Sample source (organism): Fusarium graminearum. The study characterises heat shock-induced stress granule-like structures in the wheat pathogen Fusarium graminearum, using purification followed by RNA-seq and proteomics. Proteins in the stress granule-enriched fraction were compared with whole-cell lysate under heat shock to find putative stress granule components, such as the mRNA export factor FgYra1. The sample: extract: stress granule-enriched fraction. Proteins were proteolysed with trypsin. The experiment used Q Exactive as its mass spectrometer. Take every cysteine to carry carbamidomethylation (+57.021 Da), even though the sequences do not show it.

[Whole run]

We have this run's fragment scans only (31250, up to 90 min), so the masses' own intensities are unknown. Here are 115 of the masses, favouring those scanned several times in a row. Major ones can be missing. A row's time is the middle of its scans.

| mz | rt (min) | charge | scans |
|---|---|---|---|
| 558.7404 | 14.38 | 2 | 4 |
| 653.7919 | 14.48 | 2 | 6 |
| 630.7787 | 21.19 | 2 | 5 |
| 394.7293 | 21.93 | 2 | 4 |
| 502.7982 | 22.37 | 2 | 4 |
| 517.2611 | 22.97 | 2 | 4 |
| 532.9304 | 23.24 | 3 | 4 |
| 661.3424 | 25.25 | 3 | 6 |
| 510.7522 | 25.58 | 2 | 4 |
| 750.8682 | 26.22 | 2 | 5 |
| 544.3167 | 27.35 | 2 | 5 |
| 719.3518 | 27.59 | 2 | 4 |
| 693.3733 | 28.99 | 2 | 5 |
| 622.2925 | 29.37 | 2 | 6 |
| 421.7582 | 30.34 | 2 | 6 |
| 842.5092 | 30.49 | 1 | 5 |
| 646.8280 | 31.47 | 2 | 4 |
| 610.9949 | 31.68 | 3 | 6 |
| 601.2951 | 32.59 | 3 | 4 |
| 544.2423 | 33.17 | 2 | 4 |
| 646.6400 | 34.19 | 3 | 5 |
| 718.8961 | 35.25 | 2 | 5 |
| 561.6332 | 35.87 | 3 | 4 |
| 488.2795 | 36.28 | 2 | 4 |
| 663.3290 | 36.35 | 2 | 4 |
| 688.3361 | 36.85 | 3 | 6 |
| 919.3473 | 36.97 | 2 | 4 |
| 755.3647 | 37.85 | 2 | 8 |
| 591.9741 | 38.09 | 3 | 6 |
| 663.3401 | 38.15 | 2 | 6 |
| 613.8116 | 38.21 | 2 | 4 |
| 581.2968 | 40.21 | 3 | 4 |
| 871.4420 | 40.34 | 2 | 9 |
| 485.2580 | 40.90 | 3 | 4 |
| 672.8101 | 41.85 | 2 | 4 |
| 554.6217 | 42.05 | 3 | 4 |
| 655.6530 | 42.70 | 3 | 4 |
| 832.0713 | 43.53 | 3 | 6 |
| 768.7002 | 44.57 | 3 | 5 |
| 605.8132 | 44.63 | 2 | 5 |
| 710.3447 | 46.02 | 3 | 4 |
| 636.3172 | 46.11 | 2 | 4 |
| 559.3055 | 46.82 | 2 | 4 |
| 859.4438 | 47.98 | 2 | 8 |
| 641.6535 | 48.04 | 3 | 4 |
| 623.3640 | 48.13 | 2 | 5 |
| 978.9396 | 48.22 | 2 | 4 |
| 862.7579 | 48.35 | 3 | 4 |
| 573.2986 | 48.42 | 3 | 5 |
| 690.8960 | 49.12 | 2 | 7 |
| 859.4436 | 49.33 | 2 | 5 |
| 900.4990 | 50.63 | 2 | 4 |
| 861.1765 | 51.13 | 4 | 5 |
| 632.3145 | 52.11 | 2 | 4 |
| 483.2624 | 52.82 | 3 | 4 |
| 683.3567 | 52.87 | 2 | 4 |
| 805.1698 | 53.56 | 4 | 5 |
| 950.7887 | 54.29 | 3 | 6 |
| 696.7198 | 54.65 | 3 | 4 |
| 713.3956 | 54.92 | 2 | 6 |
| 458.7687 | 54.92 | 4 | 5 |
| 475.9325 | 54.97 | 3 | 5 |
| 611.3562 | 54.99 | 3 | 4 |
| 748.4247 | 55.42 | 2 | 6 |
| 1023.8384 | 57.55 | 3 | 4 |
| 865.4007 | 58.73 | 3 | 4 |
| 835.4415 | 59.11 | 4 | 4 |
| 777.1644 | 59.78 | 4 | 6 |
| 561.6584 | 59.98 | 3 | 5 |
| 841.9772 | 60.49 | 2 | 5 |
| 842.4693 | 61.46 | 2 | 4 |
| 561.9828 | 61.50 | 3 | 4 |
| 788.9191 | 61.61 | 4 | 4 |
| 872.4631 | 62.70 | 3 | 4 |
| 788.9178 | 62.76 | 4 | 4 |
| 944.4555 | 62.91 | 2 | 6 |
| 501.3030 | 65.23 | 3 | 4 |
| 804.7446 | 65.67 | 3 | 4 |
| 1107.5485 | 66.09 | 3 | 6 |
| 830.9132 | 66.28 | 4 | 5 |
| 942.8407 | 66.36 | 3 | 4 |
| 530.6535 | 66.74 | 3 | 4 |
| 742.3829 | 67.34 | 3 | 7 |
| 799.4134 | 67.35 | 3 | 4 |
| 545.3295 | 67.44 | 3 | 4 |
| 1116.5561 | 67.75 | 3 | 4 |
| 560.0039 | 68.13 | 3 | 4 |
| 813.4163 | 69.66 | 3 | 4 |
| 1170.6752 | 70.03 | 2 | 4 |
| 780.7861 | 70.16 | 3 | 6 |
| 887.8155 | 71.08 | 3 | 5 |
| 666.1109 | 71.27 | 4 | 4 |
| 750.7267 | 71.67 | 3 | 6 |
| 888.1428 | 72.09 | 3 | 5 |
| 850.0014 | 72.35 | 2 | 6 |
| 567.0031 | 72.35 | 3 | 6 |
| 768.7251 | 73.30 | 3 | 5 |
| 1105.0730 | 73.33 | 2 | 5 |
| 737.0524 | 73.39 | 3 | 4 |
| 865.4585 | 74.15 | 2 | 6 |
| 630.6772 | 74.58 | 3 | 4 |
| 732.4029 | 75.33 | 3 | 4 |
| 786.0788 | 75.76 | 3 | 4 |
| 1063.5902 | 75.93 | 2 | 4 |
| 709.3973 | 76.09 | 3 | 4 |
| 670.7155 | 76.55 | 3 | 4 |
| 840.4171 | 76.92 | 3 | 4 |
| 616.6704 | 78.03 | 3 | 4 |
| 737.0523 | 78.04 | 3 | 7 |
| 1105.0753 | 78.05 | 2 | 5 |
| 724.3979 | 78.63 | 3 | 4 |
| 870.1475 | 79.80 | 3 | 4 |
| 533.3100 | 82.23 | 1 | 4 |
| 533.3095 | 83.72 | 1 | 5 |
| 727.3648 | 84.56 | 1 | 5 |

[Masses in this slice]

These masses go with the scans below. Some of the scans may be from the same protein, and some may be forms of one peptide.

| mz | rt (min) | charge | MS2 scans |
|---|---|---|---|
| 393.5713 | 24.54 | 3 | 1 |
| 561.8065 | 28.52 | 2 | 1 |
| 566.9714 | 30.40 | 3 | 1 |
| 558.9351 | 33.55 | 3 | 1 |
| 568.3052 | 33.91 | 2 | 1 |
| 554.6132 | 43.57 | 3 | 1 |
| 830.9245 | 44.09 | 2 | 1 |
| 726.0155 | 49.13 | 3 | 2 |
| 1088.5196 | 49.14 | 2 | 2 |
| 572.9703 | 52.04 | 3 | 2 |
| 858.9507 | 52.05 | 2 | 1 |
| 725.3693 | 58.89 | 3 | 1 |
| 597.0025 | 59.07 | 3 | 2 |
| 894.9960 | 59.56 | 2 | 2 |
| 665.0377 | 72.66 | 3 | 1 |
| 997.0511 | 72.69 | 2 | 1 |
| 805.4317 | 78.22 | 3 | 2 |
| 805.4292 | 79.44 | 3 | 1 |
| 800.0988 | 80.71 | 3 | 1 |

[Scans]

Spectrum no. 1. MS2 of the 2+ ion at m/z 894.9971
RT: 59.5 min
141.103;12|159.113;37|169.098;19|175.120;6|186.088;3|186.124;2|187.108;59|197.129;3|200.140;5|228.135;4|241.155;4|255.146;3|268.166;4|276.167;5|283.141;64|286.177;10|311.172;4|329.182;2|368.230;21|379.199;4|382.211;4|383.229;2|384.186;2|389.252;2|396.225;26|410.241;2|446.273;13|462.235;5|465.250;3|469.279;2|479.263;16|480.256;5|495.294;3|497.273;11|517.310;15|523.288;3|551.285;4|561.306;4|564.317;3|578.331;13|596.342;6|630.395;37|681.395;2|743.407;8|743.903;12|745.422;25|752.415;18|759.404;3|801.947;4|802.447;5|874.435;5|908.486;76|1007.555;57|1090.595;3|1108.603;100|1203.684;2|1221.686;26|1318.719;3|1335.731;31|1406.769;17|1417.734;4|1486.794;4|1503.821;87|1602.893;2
Interpretation: SVVPANLTVYDIAGLTR, 99%
From: Obg-like ATPase 1 (FG02764.1, I1RGA6, Gibberella zeae)
Peak identities: y1 at 175.120, y2 at 276.167, y3 at 389.252, y4 at 446.273, y5 at 517.310, y6 at 630.395, y7 at 745.422, y8 at 908.486, y9 at 1007.555, y10 at 1108.603, y11 at 1221.686, y12 at 1335.731, y13 at 1406.769, y14 at 1503.821, y14^2 at 752.415, y15 at 1602.893, y15^2 at 801.947, b2 at 187.108, b3 at 286.177, b4 at 383.229, b7 at 681.395, y10-H2O at 1090.595, y11-H2O at 1203.684, y14-NH3 at 1486.794, y14-H2O^2 at 743.407, y14-NH3^2 at 743.903, b2-H2O at 169.098, b3-H2O at 268.166, b6-NH3 at 551.285, a2 at 159.113, internal AN at 186.088, internal VP at 197.129, internal NL-CO at 200.140, internal NL at 228.135, internal PAN at 283.141, internal NLT-H2O at 311.172, internal NLT at 329.182, internal VPAN at 382.211, internal PANL at 396.225, internal PANLT at 497.273, internal PANLTV at 596.342, y15^2 iso1 at 802.447

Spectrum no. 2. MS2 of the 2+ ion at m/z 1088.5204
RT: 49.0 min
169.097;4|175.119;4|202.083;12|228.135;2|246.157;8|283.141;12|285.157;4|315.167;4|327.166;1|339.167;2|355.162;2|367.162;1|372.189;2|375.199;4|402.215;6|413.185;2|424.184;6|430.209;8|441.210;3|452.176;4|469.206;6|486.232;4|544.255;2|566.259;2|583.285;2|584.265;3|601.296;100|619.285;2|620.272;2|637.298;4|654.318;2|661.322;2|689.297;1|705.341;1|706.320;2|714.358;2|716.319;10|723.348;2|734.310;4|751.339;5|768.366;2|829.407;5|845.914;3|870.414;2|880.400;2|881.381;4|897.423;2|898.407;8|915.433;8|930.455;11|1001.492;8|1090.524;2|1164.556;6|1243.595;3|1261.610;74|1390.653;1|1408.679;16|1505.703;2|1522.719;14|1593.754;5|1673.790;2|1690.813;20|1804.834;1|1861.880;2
Interpretation: SNLGNPANFPYATIDPEEAR, 99%
From: Obg-like ATPase 1 (FG02764.1, I1RGA6, Gibberella zeae)
Peak identities: y1 at 175.119, y2 at 246.157, y3 at 375.199, y5 at 601.296, y6 at 716.319, y7 at 829.407, y8 at 930.455, y9 at 1001.492, y10 at 1164.556, y11 at 1261.610, y12 at 1408.679, y13 at 1522.719, y14 at 1593.754, y15 at 1690.813, y15^2 at 845.914, y17 at 1861.880, b2 at 202.083, b3 at 315.167, b4 at 372.189, b5 at 486.232, b6 at 583.285, b7 at 654.318, b8 at 768.366, b9 at 915.433, y5-NH3 at 584.265, y11-H2O at 1243.595, y13-NH3 at 1505.703, y15-NH3 at 1673.790, b4-NH3 at 355.162, b5-NH3 at 469.206, b6-NH3 at 566.259, b7-NH3 at 637.298, b8-NH3 at 751.339, b9-H2O at 897.423, b9-NH3 at 898.407, internal PA at 169.097, internal NL at 228.135, internal NPA at 283.141, internal NLG at 285.157, internal PANF at 430.209, internal PYATID at 661.322

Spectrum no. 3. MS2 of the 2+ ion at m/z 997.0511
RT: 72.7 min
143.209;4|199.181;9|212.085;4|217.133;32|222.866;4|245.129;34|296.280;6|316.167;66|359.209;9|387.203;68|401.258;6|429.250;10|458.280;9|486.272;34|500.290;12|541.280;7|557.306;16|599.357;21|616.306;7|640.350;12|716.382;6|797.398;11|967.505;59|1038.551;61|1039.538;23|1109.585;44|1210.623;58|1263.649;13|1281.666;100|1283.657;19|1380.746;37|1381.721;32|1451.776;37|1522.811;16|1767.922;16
Interpretation: LIPFAAVATAAGLNTYLMR, 99%
From: Sidoreflexin (FUG_LOCUS103828, A0A2H3FYF7, Gibberella zeae)
Peak identities: y6 at 797.398, y8 at 967.505, y9 at 1038.551, y10 at 1109.585, y11 at 1210.623, y12 at 1281.666, y13 at 1380.746, y14 at 1451.776, y15 at 1522.811, y12-H2O at 1263.649, a2 at 199.181, internal PF-CO at 217.133, internal PF at 245.129, internal PFA at 316.167, internal PFAA at 387.203, internal IPFA at 429.250, internal PFAAV at 486.272

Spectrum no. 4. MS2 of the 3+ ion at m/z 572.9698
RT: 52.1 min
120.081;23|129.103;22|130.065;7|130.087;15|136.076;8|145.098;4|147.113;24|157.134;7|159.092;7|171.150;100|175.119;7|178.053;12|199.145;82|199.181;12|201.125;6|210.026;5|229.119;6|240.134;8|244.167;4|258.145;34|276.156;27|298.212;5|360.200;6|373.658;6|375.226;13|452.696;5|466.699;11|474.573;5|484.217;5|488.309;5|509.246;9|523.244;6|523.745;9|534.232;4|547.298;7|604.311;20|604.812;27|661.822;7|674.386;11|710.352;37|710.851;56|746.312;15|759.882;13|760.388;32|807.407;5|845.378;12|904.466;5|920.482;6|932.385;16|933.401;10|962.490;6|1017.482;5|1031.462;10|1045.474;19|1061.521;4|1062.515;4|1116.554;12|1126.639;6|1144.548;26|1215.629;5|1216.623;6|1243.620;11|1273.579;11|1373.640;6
Interpretation: VVVPDDRFDWLVEK, 99%
From: Obg-like ATPase 1 (FG02764.1, I1RGA6, Gibberella zeae)
Peak identities: y1 at 147.113, y2 at 276.156, y3 at 375.226, y4 at 488.309, y5 at 674.386, y9^2 at 604.311, y10^2 at 661.822, y11^2 at 710.352, y12^2 at 759.882, b2 at 199.145, b3 at 298.212, y1-H2O at 129.103, y1-NH3 at 130.087, y2-H2O at 258.145, a2 at 171.150, internal VE-CO at 201.125, internal VE at 229.119, internal PDDR at 484.217, internal DDRF at 534.232, internal PDDRFD at 746.312, F immonium at 120.081, W immonium at 159.092, y9^2 iso1 at 604.812, y11^2 iso1 at 710.851

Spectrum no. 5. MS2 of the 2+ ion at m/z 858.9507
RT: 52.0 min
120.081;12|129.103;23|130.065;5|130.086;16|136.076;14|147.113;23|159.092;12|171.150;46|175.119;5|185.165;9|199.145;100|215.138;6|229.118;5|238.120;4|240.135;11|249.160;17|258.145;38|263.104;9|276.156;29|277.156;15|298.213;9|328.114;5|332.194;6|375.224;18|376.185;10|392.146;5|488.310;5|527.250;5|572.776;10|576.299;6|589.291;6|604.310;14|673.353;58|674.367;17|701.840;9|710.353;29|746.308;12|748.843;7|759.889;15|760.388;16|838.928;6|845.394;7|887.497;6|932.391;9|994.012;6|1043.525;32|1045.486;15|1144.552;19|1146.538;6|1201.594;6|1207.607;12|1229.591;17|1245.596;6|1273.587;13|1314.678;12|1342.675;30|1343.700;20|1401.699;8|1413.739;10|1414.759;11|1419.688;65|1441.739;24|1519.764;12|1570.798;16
Same neutral mass as scan 4, at another charge and at about the same time. Shared peaks include scan 4's b3, y1, y2, y3, y4, y9^2, y11^2 and y12^2.
Interpretation: VVVPDDRFDWLVEK, 99%
From: Obg-like ATPase 1 (FG02764.1, I1RGA6, Gibberella zeae)
Peak identities: y1 at 147.113, y2 at 276.156, y3 at 375.224, y4 at 488.310, y9 at 1207.607, y9^2 at 604.310, y11 at 1419.688, y11^2 at 710.353, y12^2 at 759.889, b2 at 199.145, b3 at 298.213, b9 at 1043.525, b10 at 1229.591, b11 at 1342.675, b12 at 1441.739, b13 at 1570.798, y1-H2O at 129.103, y1-NH3 at 130.086, y2-H2O at 258.145, y11-H2O at 1401.699, y11-NH3^2 at 701.840, a2 at 171.150, a10 at 1201.594, a11 at 1314.678, internal VE at 229.118, internal FD at 263.104, internal PDD at 328.114, internal PDDRFD at 746.308, F immonium at 120.081, W immonium at 159.092, y12^2 iso1 at 760.388

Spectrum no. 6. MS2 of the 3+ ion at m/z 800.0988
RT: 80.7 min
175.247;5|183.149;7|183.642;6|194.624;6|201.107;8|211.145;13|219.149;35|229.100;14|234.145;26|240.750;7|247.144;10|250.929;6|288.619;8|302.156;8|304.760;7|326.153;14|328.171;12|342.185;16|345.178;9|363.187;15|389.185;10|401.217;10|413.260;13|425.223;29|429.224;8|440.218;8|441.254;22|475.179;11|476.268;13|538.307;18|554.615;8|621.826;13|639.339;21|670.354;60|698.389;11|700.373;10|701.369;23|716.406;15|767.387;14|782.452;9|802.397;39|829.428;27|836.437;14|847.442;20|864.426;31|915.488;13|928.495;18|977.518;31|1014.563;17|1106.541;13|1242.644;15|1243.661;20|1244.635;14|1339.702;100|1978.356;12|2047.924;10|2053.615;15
Interpretation: VFTASPIMVLPPMVLYYIESK, 99%
From: Sidoreflexin (FUG_LOCUS103828, A0A2H3FYF7, Gibberella zeae)
Peak identities: y2 at 234.145, y3 at 363.187, y4 at 476.268, y5 at 639.339, y6 at 802.397, y7 at 915.488, y8 at 1014.563, y10 at 1242.644, y10^2 at 621.826, y11 at 1339.702, y11^2 at 670.354, b2 at 247.144, b7 at 716.406, b8 at 847.442, y3-H2O at 345.178, b4-H2O at 401.217, b7-H2O at 698.389, b8-H2O at 829.428, b9-H2O at 928.495, a2 at 219.149, internal PI-CO at 183.149, internal PM-CO at 201.107, internal PI at 211.145, internal PM at 229.100, internal PPM at 326.153, internal PMV at 328.171, internal PIM at 342.185, internal PPMV at 425.223, internal LYY at 440.218, internal PIMV at 441.254, internal PPMVL at 538.307, internal PPMVLY at 701.369

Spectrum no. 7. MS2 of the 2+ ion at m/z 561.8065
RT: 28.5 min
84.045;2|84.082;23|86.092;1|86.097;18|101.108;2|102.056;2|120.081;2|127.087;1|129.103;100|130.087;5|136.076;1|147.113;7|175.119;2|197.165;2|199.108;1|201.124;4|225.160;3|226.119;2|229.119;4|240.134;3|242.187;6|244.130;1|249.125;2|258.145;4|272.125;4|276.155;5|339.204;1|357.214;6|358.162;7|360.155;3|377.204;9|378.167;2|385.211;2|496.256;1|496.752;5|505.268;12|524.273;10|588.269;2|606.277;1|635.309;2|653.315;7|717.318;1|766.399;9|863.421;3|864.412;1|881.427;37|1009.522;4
Interpretation: LKDIEFTEK, 99%
From: Obg-like ATPase 1 (FG02764.1, I1RGA6, Gibberella zeae)
Peak identities: y1 at 147.113, y2 at 276.155, y3 at 377.204, y4 at 524.273, y5 at 653.315, y6 at 766.399, y7 at 881.427, y8 at 1009.522, y8^2 at 505.268, b2 at 242.187, b3 at 357.214, y1-H2O at 129.103, y1-NH3 at 130.087, y2-H2O at 258.145, y5-H2O at 635.309, y7-H2O at 863.421, y8-H2O^2 at 496.256, y8-NH3^2 at 496.752, b2-NH3 at 225.160, b3-H2O at 339.204, internal DI-CO at 201.124, internal DI at 229.119, internal KD at 244.130, internal FT at 249.125, internal DIE at 358.162, internal EFT-H2O at 360.155, internal EFT at 378.167, E-H2O immonium at 84.045, K-NH3 immonium at 84.082, L/I immonium at 86.097, K immonium at 101.108, E immonium at 102.056, F immonium at 120.081

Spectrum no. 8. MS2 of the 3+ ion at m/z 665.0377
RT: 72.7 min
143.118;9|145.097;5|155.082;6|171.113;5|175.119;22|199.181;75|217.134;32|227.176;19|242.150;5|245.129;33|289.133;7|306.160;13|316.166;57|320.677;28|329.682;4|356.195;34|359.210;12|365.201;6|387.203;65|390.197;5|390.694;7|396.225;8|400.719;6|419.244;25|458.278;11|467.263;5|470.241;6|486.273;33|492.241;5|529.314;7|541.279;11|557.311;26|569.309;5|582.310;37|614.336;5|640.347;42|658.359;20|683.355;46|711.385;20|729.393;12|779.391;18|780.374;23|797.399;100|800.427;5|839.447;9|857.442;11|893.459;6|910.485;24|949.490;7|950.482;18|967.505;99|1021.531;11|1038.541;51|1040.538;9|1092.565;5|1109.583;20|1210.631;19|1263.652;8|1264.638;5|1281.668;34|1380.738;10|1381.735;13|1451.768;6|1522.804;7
Same neutral mass as scan 3, in a different charge state and at about the same time. Recurring here: that scan's y8, y9, y10, y11, y12, y13, y14 and y15.
Interpretation: LIPFAAVATAAGLNTYLMR, 99%
From: Sidoreflexin (FUG_LOCUS103828, A0A2H3FYF7, Gibberella zeae)
Peak identities: y1 at 175.119, y2 at 306.160, y3 at 419.244, y4 at 582.310, y5 at 683.355, y6 at 797.399, y7 at 910.485, y8 at 967.505, y9 at 1038.541, y10 at 1109.583, y11 at 1210.631, y12 at 1281.668, y13 at 1380.738, y14 at 1451.768, y15 at 1522.804, b2 at 227.176, y2-NH3 at 289.133, y6-H2O at 779.391, y6-NH3 at 780.374, y6-H2O^2 at 390.197, y6-NH3^2 at 390.694, y7-NH3 at 893.459, y8-H2O at 949.490, y8-NH3 at 950.482, y10-NH3 at 1092.565, y12-H2O at 1263.652, y12-NH3 at 1264.638, a2 at 199.181, internal AV-CO at 143.118, internal AV at 171.113, internal PF-CO at 217.134, internal AAV at 242.150, internal PF at 245.129, internal PFA at 316.166, internal AGLN at 356.195, internal PFAA at 387.203, internal PFAAV at 486.273, internal PFAAVA at 557.311, y13 iso1 at 1381.735

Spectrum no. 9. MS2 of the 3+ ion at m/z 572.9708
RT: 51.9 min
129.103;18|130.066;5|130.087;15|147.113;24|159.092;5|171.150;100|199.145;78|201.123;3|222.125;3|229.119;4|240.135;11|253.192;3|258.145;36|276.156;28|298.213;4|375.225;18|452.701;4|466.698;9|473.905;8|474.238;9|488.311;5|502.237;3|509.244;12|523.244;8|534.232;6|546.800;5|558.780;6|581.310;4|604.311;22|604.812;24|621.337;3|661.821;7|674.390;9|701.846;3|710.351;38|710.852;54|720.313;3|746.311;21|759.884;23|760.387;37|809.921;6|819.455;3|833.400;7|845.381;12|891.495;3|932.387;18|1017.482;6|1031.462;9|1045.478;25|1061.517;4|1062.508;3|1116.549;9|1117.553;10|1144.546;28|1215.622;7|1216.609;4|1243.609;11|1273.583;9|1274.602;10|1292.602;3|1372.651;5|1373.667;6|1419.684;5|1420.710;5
The same precursor as scan 4 and at about the same time. The peaks in common include that scan's y2, y3, y4, y5, y9^2, y10^2, y11^2 and y12^2.
Interpretation: VVVPDDRFDWLVEK, 99%
From: Obg-like ATPase 1 (FG02764.1, I1RGA6, Gibberella zeae)
Peak identities: y1 at 147.113, y2 at 276.156, y3 at 375.225, y4 at 488.311, y5 at 674.390, y8^2 at 546.800, y9^2 at 604.311, y10^2 at 661.821, y11 at 1419.684, y11^2 at 710.351, y11^3 at 473.905, y12^2 at 759.884, b2 at 199.145, b3 at 298.213, y1-H2O at 129.103, y1-NH3 at 130.087, y2-H2O at 258.145, a2 at 171.150, internal VE-CO at 201.123, internal VE at 229.119, internal DDRF at 534.232, internal PDDRFD at 746.311, W immonium at 159.092, y11^3 iso1 at 474.238, y9^2 iso1 at 604.812, y11^2 iso1 at 710.852, y12^2 iso1 at 760.387

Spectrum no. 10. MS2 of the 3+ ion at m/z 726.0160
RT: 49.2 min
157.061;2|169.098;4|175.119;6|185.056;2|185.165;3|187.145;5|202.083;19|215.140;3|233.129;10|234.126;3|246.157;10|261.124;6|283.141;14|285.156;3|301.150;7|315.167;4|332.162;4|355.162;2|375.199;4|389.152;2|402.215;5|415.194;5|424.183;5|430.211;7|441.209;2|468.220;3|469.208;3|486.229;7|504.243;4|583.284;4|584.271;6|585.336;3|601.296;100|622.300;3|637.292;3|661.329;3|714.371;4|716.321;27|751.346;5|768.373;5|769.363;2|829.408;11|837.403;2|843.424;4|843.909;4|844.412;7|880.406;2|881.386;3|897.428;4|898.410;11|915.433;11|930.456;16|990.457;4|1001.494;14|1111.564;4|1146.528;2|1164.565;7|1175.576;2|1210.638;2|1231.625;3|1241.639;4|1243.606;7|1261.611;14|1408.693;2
Same neutral mass as scan 2, at another charge and at about the same time. The peaks in common include that scan's y3, y5, y6, y7, y8, y9, y10 and y11.
Interpretation: SNLGNPANFPYATIDPEEAR, 99%
From: Obg-like ATPase 1 (FG02764.1, I1RGA6, Gibberella zeae)
Peak identities: y1 at 175.119, y2 at 246.157, y3 at 375.199, y4 at 504.243, y5 at 601.296, y5^2 at 301.150, y6 at 716.321, y7 at 829.408, y8 at 930.456, y9 at 1001.494, y10 at 1164.565, y11 at 1261.611, b2 at 202.083, b3 at 315.167, b5 at 486.229, b6 at 583.284, b8 at 768.373, b9 at 915.433, y5-NH3 at 584.271, y11-H2O at 1243.606, y11-H2O^2 at 622.300, y15-NH3^2 at 837.403, b2-NH3 at 185.056, b4-NH3 at 355.162, b5-H2O at 468.220, b5-NH3 at 469.208, b7-NH3 at 637.292, b8-NH3 at 751.346, b9-H2O at 897.428, b9-NH3 at 898.410, internal PA at 169.098, internal TI-CO at 187.145, internal TI at 215.140, internal PY-CO at 233.129, internal PY at 261.124, internal NPA at 283.141, internal NLG at 285.156, internal PYA at 332.162, internal PANF at 430.211

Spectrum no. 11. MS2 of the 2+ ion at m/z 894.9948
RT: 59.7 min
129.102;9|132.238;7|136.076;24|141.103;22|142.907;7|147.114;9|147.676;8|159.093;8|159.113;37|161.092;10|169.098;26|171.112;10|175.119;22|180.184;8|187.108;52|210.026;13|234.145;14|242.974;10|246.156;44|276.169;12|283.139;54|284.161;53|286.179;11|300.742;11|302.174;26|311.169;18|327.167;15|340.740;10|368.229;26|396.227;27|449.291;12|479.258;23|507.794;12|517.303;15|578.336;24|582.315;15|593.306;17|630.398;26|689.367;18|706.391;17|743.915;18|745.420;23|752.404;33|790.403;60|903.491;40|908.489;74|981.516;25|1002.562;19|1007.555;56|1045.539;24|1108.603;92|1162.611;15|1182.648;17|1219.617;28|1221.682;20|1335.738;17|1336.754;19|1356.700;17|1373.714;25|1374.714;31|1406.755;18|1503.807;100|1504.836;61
The same precursor as scan 1 and at about the same time. Recurring here: that scan's y8, y9, y10, y11, y12, y13, y14 and y14^2.
Interpretation: SVVPANLTVYDIAGLTR, 99%
From: Obg-like ATPase 1 (FG02764.1, I1RGA6, Gibberella zeae)
Peak identities: y1 at 175.119, y2 at 276.169, y5 at 517.303, y6 at 630.398, y7 at 745.420, y8 at 908.489, y9 at 1007.555, y10 at 1108.603, y11 at 1221.682, y12 at 1335.738, y13 at 1406.755, y14 at 1503.807, y14^2 at 752.404, b2 at 187.108, b3 at 286.179, b2-H2O at 169.098, a2 at 159.113, internal GL at 171.112, internal PAN at 283.139, internal PANL at 396.227, Y immonium at 136.076

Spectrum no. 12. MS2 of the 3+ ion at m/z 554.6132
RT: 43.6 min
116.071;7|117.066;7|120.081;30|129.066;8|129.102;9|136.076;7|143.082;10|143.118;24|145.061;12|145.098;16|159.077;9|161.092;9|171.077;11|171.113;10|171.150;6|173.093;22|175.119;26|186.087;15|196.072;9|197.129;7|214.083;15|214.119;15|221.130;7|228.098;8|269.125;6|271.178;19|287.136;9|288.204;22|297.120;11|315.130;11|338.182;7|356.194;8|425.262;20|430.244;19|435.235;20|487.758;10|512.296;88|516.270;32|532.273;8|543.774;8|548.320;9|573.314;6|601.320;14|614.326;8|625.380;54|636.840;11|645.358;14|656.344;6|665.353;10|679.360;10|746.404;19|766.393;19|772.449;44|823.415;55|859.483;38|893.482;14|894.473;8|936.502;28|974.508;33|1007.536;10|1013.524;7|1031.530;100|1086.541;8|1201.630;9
Interpretation: GSSTGAGLGN[+0.9840]SFLSHIR, 99%
From: Obg-like ATPase 1 (FG02764.1, I1RGA6, Gibberella zeae)
Peak identities: y1 at 175.119, y2 at 288.204, y3 at 425.262, y4 at 512.296, y5 at 625.380, y6 at 772.449, y7 at 859.483, y7^2 at 430.244, y8 at 974.508, y8^2 at 487.758, y9 at 1031.530, y9^2 at 516.270, y11 at 1201.630, y11^2 at 601.320, y12^2 at 636.840, y13^2 at 665.353, b2 at 145.061, y2-NH3 at 271.178, y9-H2O at 1013.524, y13-H2O^2 at 656.344, b3-H2O at 214.083, b4-H2O at 315.130, a2 at 117.066, internal GA at 129.066, internal GL-CO at 143.118, internal TG at 159.077, internal GL at 171.113, internal GAG at 186.087, internal TGAG at 287.136, internal LSH at 338.182, F immonium at 120.081

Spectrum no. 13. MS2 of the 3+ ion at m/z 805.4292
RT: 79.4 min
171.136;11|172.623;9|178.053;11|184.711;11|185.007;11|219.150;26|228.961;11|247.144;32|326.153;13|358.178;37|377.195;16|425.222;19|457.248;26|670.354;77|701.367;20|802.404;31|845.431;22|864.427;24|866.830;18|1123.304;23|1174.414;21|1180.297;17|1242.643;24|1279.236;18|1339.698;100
Against scan 6, the neutral mass is about 15.99 Da heavier. Shared peaks include scan 6's b2, y6, y10, y11 and y11^2.
Interpretation: VFTASPIM[+15.9949]VLPPMVLYYIESK, 60% or something unlisted, 40%
From: Sidoreflexin (FUG_LOCUS103828, A0A2H3FYF7, Gibberella zeae), if the peptide is right
Peak identities: y6 at 802.404, y10 at 1242.643, y11 at 1339.698, y11^2 at 670.354, b2 at 247.144, b8-H2O at 845.431, a2 at 219.150, internal PPM at 326.153, internal PIM[+15.9949] at 358.178, internal PPMV at 425.222, internal PIM[+15.9949]V at 457.248, internal PPMVLY at 701.367

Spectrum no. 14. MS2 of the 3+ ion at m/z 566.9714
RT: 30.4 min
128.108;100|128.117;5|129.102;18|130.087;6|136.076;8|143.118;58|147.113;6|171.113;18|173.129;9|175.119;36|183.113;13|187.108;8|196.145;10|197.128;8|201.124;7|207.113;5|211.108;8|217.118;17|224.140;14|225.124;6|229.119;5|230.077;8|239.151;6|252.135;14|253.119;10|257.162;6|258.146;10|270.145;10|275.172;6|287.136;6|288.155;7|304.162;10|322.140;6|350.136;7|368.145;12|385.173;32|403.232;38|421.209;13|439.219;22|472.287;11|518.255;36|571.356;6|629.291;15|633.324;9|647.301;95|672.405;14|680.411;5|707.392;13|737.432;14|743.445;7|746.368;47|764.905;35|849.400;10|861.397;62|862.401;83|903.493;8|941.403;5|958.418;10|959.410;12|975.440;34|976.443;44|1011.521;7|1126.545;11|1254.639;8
Interpretation: GIDVRPVLSEDDKQK, 99%
From: Sidoreflexin (FUG_LOCUS103828, A0A2H3FYF7, Gibberella zeae)
Peak identities: y1 at 147.113, y2 at 275.172, y5 at 633.324, y7 at 849.400, y12^2 at 707.392, y13^2 at 764.905, b2 at 171.113, b7 at 737.432, y1-H2O at 129.102, y1-NH3 at 130.087, y2-H2O at 257.162, a2 at 143.118, a3 at 258.146

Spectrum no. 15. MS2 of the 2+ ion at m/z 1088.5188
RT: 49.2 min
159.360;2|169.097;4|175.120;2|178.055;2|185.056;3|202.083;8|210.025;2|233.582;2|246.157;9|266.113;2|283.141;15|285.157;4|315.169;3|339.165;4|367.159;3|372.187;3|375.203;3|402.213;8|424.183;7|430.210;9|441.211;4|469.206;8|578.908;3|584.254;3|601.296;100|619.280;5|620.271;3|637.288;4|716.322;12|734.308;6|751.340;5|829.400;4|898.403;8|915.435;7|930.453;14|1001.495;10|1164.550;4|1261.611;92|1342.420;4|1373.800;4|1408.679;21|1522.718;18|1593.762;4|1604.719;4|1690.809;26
Same neutral mass as scan 10, in a different charge state and at about the same time. Recurring here: scan 10's y3, y5, y6, y7, y8, y9, y10 and y11.
Interpretation: SNLGNPANFPYATIDPEEAR, 99%
From: Obg-like ATPase 1 (FG02764.1, I1RGA6, Gibberella zeae)
Peak identities: y1 at 175.120, y2 at 246.157, y3 at 375.203, y5 at 601.296, y6 at 716.322, y7 at 829.400, y8 at 930.453, y9 at 1001.495, y10 at 1164.550, y11 at 1261.611, y12 at 1408.679, y13 at 1522.718, y14 at 1593.762, y15 at 1690.809, b2 at 202.083, b3 at 315.169, b4 at 372.187, b9 at 915.435, b2-NH3 at 185.056, b5-NH3 at 469.206, b7-NH3 at 637.288, b8-NH3 at 751.340, b9-NH3 at 898.403, internal PA at 169.097, internal NPA at 283.141, internal NLG at 285.157, internal PANF at 430.210

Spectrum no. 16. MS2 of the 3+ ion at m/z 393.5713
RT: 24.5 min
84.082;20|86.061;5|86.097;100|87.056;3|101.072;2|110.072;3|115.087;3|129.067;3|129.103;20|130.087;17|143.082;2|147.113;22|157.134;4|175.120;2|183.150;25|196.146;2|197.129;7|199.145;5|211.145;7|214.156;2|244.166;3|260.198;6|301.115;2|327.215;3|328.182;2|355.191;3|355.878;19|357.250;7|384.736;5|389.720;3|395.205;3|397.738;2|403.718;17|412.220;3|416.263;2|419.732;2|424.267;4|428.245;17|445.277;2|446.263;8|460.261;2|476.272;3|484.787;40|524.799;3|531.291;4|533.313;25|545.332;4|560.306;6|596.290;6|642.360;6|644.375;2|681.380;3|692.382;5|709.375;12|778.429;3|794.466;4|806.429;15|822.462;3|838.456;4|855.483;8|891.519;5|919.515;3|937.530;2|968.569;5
Interpretation: IPLGRPGNNLK, 99%
From: Obg-like ATPase 1 (FG02764.1, I1RGA6, Gibberella zeae)
Peak identities: y1 at 147.113, y2 at 260.198, y6 at 642.360, y8 at 855.483, y8^2 at 428.245, y9 at 968.569, y9^2 at 484.787, y10^2 at 533.313, y10^3 at 355.878, b2 at 211.145, b9 at 919.515, b9^2 at 460.261, y1-H2O at 129.103, y1-NH3 at 130.087, y8-NH3 at 838.456, y8-NH3^2 at 419.732, y9-NH3^2 at 476.272, y10-NH3^2 at 524.799, a2 at 183.150, a9 at 891.519, internal LGR at 327.215, internal PLGR at 424.267, K-NH3 immonium at 84.082, L/I immonium at 86.097, N immonium at 87.056

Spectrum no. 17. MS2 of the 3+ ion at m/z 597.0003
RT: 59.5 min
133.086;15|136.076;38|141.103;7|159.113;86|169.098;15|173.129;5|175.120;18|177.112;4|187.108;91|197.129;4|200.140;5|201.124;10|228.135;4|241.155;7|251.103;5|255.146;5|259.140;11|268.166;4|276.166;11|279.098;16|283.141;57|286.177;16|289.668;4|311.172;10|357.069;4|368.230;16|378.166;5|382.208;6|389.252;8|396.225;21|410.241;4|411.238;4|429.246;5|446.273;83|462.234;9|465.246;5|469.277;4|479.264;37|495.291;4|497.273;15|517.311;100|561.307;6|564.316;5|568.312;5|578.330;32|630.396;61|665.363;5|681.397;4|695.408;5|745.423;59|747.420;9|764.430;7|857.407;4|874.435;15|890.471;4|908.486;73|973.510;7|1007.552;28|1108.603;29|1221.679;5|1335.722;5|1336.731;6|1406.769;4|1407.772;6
The same neutral mass as scan 1, at another charge and at about the same time. The peaks in common include that scan's y6, y7, y8, y9, y10, y11, y12 and y13.
Interpretation: SVVPANLTVYDIAGLTR, 99%
From: Obg-like ATPase 1 (FG02764.1, I1RGA6, Gibberella zeae)
Peak identities: y1 at 175.120, y2 at 276.166, y3 at 389.252, y4 at 446.273, y5 at 517.311, y6 at 630.396, y7 at 745.423, y8 at 908.486, y9 at 1007.552, y10 at 1108.603, y11 at 1221.679, y12 at 1335.722, y13 at 1406.769, b2 at 187.108, b3 at 286.177, b6 at 568.312, b7 at 681.397, y2-NH3 at 259.140, y4-NH3 at 429.246, y8-H2O at 890.471, b2-H2O at 169.098, b3-H2O at 268.166, b8-H2O at 764.430, a2 at 159.113, internal TV-CO at 173.129, internal VP at 197.129, internal NL-CO at 200.140, internal TV at 201.124, internal NL at 228.135, internal YD-CO at 251.103, internal YD at 279.098, internal PAN at 283.141, internal VYD at 378.166, internal VPAN at 382.208, internal PANL at 396.225, internal PANLT at 497.273, Y immonium at 136.076, y12 iso1 at 1336.731, y13 iso1 at 1407.772

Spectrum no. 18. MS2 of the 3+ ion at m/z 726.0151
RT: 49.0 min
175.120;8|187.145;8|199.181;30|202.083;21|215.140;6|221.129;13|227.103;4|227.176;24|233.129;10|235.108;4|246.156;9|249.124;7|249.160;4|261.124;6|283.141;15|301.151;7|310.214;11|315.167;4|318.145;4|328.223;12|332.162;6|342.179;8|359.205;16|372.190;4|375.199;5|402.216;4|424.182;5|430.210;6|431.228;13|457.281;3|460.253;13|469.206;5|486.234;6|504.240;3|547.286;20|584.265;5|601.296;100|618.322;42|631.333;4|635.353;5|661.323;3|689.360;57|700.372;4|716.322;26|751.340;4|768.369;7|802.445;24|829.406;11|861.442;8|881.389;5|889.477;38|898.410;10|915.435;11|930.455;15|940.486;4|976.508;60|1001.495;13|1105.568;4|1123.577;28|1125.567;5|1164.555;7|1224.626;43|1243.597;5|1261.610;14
Same neutral mass as scan 15, in a different charge state and at about the same time. Recurring here: that scan's y3, y5, y6, y7, y8, y9, y10 and y11.
Interpretation: SNLGNPANFPYATIDPEEAR, 99%
From: Obg-like ATPase 1 (FG02764.1, I1RGA6, Gibberella zeae)
Peak identities: y1 at 175.120, y2 at 246.156, y3 at 375.199, y4 at 504.240, y5 at 601.296, y5^2 at 301.151, y6 at 716.322, y7 at 829.406, y8 at 930.455, y9 at 1001.495, y10 at 1164.555, y11 at 1261.610, b2 at 202.083, b3 at 315.167, b4 at 372.190, b5 at 486.234, b8 at 768.369, b9 at 915.435, y5-NH3 at 584.265, y11-H2O at 1243.597, b5-NH3 at 469.206, b8-NH3 at 751.340, b9-NH3 at 898.410, internal NPA at 283.141, internal PYA at 332.162, internal PANF at 430.210, internal PYATID at 661.323
Another precursor seems to contribute: LLTFSSLAASTPSR (2+), giving b2 at 227.176, b3 at 328.223, y3 at 359.205, y4 at 460.253, y5 at 547.286, y6 at 618.322, y7 at 689.360, y8 at 802.445, y9 at 889.477, y10 at 976.508, y11 at 1123.577, y12 at 1224.626

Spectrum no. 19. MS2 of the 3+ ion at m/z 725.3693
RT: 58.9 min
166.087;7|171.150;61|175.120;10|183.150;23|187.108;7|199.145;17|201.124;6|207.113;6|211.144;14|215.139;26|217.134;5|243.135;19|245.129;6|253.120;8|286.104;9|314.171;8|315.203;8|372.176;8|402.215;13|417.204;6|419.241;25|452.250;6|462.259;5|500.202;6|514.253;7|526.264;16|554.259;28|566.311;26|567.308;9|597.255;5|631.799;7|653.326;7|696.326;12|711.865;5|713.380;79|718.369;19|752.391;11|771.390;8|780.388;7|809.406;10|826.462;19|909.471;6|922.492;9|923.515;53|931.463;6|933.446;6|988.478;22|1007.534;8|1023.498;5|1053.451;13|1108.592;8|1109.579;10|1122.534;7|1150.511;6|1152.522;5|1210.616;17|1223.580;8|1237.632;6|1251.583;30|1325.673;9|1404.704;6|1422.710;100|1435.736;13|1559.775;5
Interpretation: VVDSTLHPDTGEPIFFPFR, 99%
From: Sidoreflexin (FUG_LOCUS103828, A0A2H3FYF7, Gibberella zeae)
Peak identities: y1 at 175.120, y3 at 419.241, y4 at 566.311, y5 at 713.380, y6 at 826.462, y7 at 923.515, y7^2 at 462.259, y9 at 1109.579, y10 at 1210.616, y11 at 1325.673, y12 at 1422.710, y12^2 at 711.865, y13 at 1559.775, y13^2 at 780.388, y17^2 at 988.478, b2 at 199.145, b3 at 314.171, b7 at 752.391, b11 at 1122.534, b12 at 1251.583, y3-NH3 at 402.215, y12-H2O at 1404.704, y13-H2O^2 at 771.390, a2 at 171.150, internal PI-CO at 183.150, internal PI at 211.144, internal TL at 215.139, internal FP-CO at 217.134, internal FP at 245.129, internal PDTGE at 500.202, internal PDTGEP at 597.255

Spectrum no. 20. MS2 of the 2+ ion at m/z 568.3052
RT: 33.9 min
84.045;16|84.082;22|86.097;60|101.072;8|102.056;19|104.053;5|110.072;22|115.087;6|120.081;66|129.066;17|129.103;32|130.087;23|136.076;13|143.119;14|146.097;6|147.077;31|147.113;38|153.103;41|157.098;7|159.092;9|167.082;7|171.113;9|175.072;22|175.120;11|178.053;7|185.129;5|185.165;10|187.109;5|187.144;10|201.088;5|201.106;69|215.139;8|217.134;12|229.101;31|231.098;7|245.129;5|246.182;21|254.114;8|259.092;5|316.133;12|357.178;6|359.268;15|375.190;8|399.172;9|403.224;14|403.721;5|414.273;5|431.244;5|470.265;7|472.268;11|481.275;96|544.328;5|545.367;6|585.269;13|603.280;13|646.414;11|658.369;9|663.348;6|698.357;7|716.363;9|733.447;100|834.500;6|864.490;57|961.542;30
Interpretation: SSPMSTSVLVK, 99%
From: Sidoreflexin (FUG_LOCUS103828, A0A2H3FYF7, Gibberella zeae)
Peak identities: y1 at 147.113, y2 at 246.182, y3 at 359.268, y5 at 545.367, y6 at 646.414, y7 at 733.447, y8 at 864.490, y9 at 961.542, y9^2 at 481.275, b2 at 175.072, y1-H2O at 129.103, y1-NH3 at 130.087, y9-H2O^2 at 472.268, b3-H2O at 254.114, a2 at 147.077, internal SV at 187.109, internal PM-CO at 201.106, internal PM at 229.101, internal SPM at 316.133, internal STSV at 375.190, internal PMSTSV at 603.280, K-NH3 immonium at 84.082, L/I immonium at 86.097, M immonium at 104.053

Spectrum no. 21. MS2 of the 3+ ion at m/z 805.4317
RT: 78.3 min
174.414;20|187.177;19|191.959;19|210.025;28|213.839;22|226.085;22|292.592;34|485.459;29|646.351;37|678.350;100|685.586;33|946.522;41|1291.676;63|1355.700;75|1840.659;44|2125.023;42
Interpretation: VFTASPIMVLPPM[+15.9949]VLYYIESK, 60% or something unlisted, 40%
From: Sidoreflexin (FUG_LOCUS103828, A0A2H3FYF7, Gibberella zeae), if the peptide is right
Peak identities: y11 at 1355.700, y11^2 at 678.350, b9 at 946.522, y11-CH4SO^2 at 646.351

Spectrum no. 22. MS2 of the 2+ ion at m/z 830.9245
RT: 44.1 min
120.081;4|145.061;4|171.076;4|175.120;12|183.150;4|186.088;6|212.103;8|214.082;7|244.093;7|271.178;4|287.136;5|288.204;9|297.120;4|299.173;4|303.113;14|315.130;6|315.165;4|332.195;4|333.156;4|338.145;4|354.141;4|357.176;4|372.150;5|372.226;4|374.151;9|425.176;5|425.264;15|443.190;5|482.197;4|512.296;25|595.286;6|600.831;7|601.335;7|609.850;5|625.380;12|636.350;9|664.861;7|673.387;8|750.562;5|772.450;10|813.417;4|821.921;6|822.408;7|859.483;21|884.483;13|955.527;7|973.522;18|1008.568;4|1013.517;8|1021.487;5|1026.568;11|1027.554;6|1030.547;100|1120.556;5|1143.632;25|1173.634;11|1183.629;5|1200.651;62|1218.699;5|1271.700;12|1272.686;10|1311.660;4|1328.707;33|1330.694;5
Against scan 12, the neutral mass is about 0.98 Da lighter. The peaks in common include that scan's b2, y1, y2, y3, y4, y5, y6 and y7. Shifted by that mass, divided by the ion's charge: that scan's y8 to 973.522, y9 to 1030.547, y11 to 1200.651, y11^2 to 600.831, y12^2 to 636.350.
Interpretation: GSSTGAGLGNSFLSHIR, 99%
From: Obg-like ATPase 1 (FG02764.1, I1RGA6, Gibberella zeae)
Peak identities: y1 at 175.120, y2 at 288.204, y3 at 425.264, y4 at 512.296, y5 at 625.380, y6 at 772.450, y7 at 859.483, y8 at 973.522, y9 at 1030.547, y10 at 1143.632, y11 at 1200.651, y11^2 at 600.831, y12 at 1271.700, y12^2 at 636.350, y13 at 1328.707, y13^2 at 664.861, b2 at 145.061, y2-NH3 at 271.178, y9-NH3 at 1013.517, y11-NH3 at 1183.629, b3-H2O at 214.082, b4-H2O at 315.130, b5-H2O at 372.150, b6-H2O at 443.190, prec-H2O^2 at 821.921, prec-NH3^2 at 822.408, internal GAG at 186.088, internal TGAG at 287.136, internal GAGL at 299.173, F immonium at 120.081, y11^2 iso1 at 601.335

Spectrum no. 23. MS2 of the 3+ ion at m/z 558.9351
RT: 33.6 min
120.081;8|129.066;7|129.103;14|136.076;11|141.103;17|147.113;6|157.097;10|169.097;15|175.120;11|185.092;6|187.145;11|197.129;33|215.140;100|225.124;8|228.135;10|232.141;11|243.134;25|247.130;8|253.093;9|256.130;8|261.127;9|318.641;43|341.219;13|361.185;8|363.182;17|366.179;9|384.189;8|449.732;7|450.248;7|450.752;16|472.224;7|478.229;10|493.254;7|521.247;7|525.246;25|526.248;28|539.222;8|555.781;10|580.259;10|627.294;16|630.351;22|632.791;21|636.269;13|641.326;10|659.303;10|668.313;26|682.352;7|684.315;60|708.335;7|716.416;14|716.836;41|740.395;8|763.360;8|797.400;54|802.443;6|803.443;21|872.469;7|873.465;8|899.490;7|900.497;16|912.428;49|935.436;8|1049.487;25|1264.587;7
Interpretation: ELPASQHDLGTYMGR, 99%
From: Sidoreflexin (FUG_LOCUS103828, A0A2H3FYF7, Gibberella zeae)
Peak identities: y1 at 175.120, y2 at 232.141, y3 at 363.182, y4 at 526.248, y5 at 627.294, y6 at 684.315, y7 at 797.400, y8 at 912.428, y9 at 1049.487, y9^2 at 525.246, y11 at 1264.587, y11^2 at 632.791, y12^2 at 668.313, y13^2 at 716.836, y13^3 at 478.229, b2 at 243.134, y12-H2O^2 at 659.303, b2-H2O at 225.124, a2 at 215.140, internal PA-CO at 141.103, internal PA at 169.097, internal HD at 253.093, internal PAS at 256.130, internal HDL at 366.179, internal PASQ at 384.189, internal PASQH at 521.247, Y immonium at 136.076

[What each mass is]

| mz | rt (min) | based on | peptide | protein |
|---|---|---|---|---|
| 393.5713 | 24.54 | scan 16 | IPLGRPGNNLK | Obg-like ATPase 1 (I1RGA6) |
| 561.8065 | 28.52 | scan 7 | LKDIEFTEK | Obg-like ATPase 1 (I1RGA6) |
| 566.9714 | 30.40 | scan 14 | GIDVRPVLSEDDKQK | Sidoreflexin (A0A2H3FYF7) |
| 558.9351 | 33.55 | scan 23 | ELPASQHDLGTYMGR | Sidoreflexin (A0A2H3FYF7) |
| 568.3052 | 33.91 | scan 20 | SSPMSTSVLVK | Sidoreflexin (A0A2H3FYF7) |
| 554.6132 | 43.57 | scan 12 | GSSTGAGLGN[+0.9840]SFLSHIR | Obg-like ATPase 1 (I1RGA6) |
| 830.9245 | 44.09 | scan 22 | GSSTGAGLGNSFLSHIR | Obg-like ATPase 1 (I1RGA6) |
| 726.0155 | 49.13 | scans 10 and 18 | SNLGNPANFPYATIDPEEAR | Obg-like ATPase 1 (I1RGA6) |
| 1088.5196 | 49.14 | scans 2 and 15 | SNLGNPANFPYATIDPEEAR | Obg-like ATPase 1 (I1RGA6) |
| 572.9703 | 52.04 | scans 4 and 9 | VVVPDDRFDWLVEK | Obg-like ATPase 1 (I1RGA6) |
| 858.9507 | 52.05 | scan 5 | VVVPDDRFDWLVEK | Obg-like ATPase 1 (I1RGA6) |
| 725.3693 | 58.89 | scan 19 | VVDSTLHPDTGEPIFFPFR | Sidoreflexin (A0A2H3FYF7) |
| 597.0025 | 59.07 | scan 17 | SVVPANLTVYDIAGLTR | Obg-like ATPase 1 (I1RGA6) |
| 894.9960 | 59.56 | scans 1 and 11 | SVVPANLTVYDIAGLTR | Obg-like ATPase 1 (I1RGA6) |
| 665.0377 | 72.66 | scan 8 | LIPFAAVATAAGLNTYLMR | Sidoreflexin (A0A2H3FYF7) |
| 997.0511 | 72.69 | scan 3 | LIPFAAVATAAGLNTYLMR | Sidoreflexin (A0A2H3FYF7) |
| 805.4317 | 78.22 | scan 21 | VFTASPIMVLPPM[+15.9949]VLYYIESK (uncertain) | Sidoreflexin (A0A2H3FYF7), if the peptide is right |
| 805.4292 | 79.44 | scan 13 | VFTASPIM[+15.9949]VLPPMVLYYIESK (uncertain) | Sidoreflexin (A0A2H3FYF7), if the peptide is right |
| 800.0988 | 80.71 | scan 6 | VFTASPIMVLPPMVLYYIESK | Sidoreflexin (A0A2H3FYF7) |

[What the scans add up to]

- Scans 1, 2, 4, 5, 7, 9, 10, 11, 12, 15, 16, 17, 18 and 22: 6 peptides of Obg-like ATPase 1 (FG02764.1, I1RGA6, Gibberella zeae). These scans cover residues 12-22, 43-76, 81-114 and 153-161 of its 394 residues.
- Scans 3, 6, 8, 14, 19, 20 and 23: 6 peptides of Sidoreflexin (FUG_LOCUS103828, A0A2H3FYF7, Gibberella zeae). These scans cover residues 10-24, 72-90, 137-147, 183-201, 208-222 and 255-275 of its 353 residues. Scans 13 and 21 may belong here too.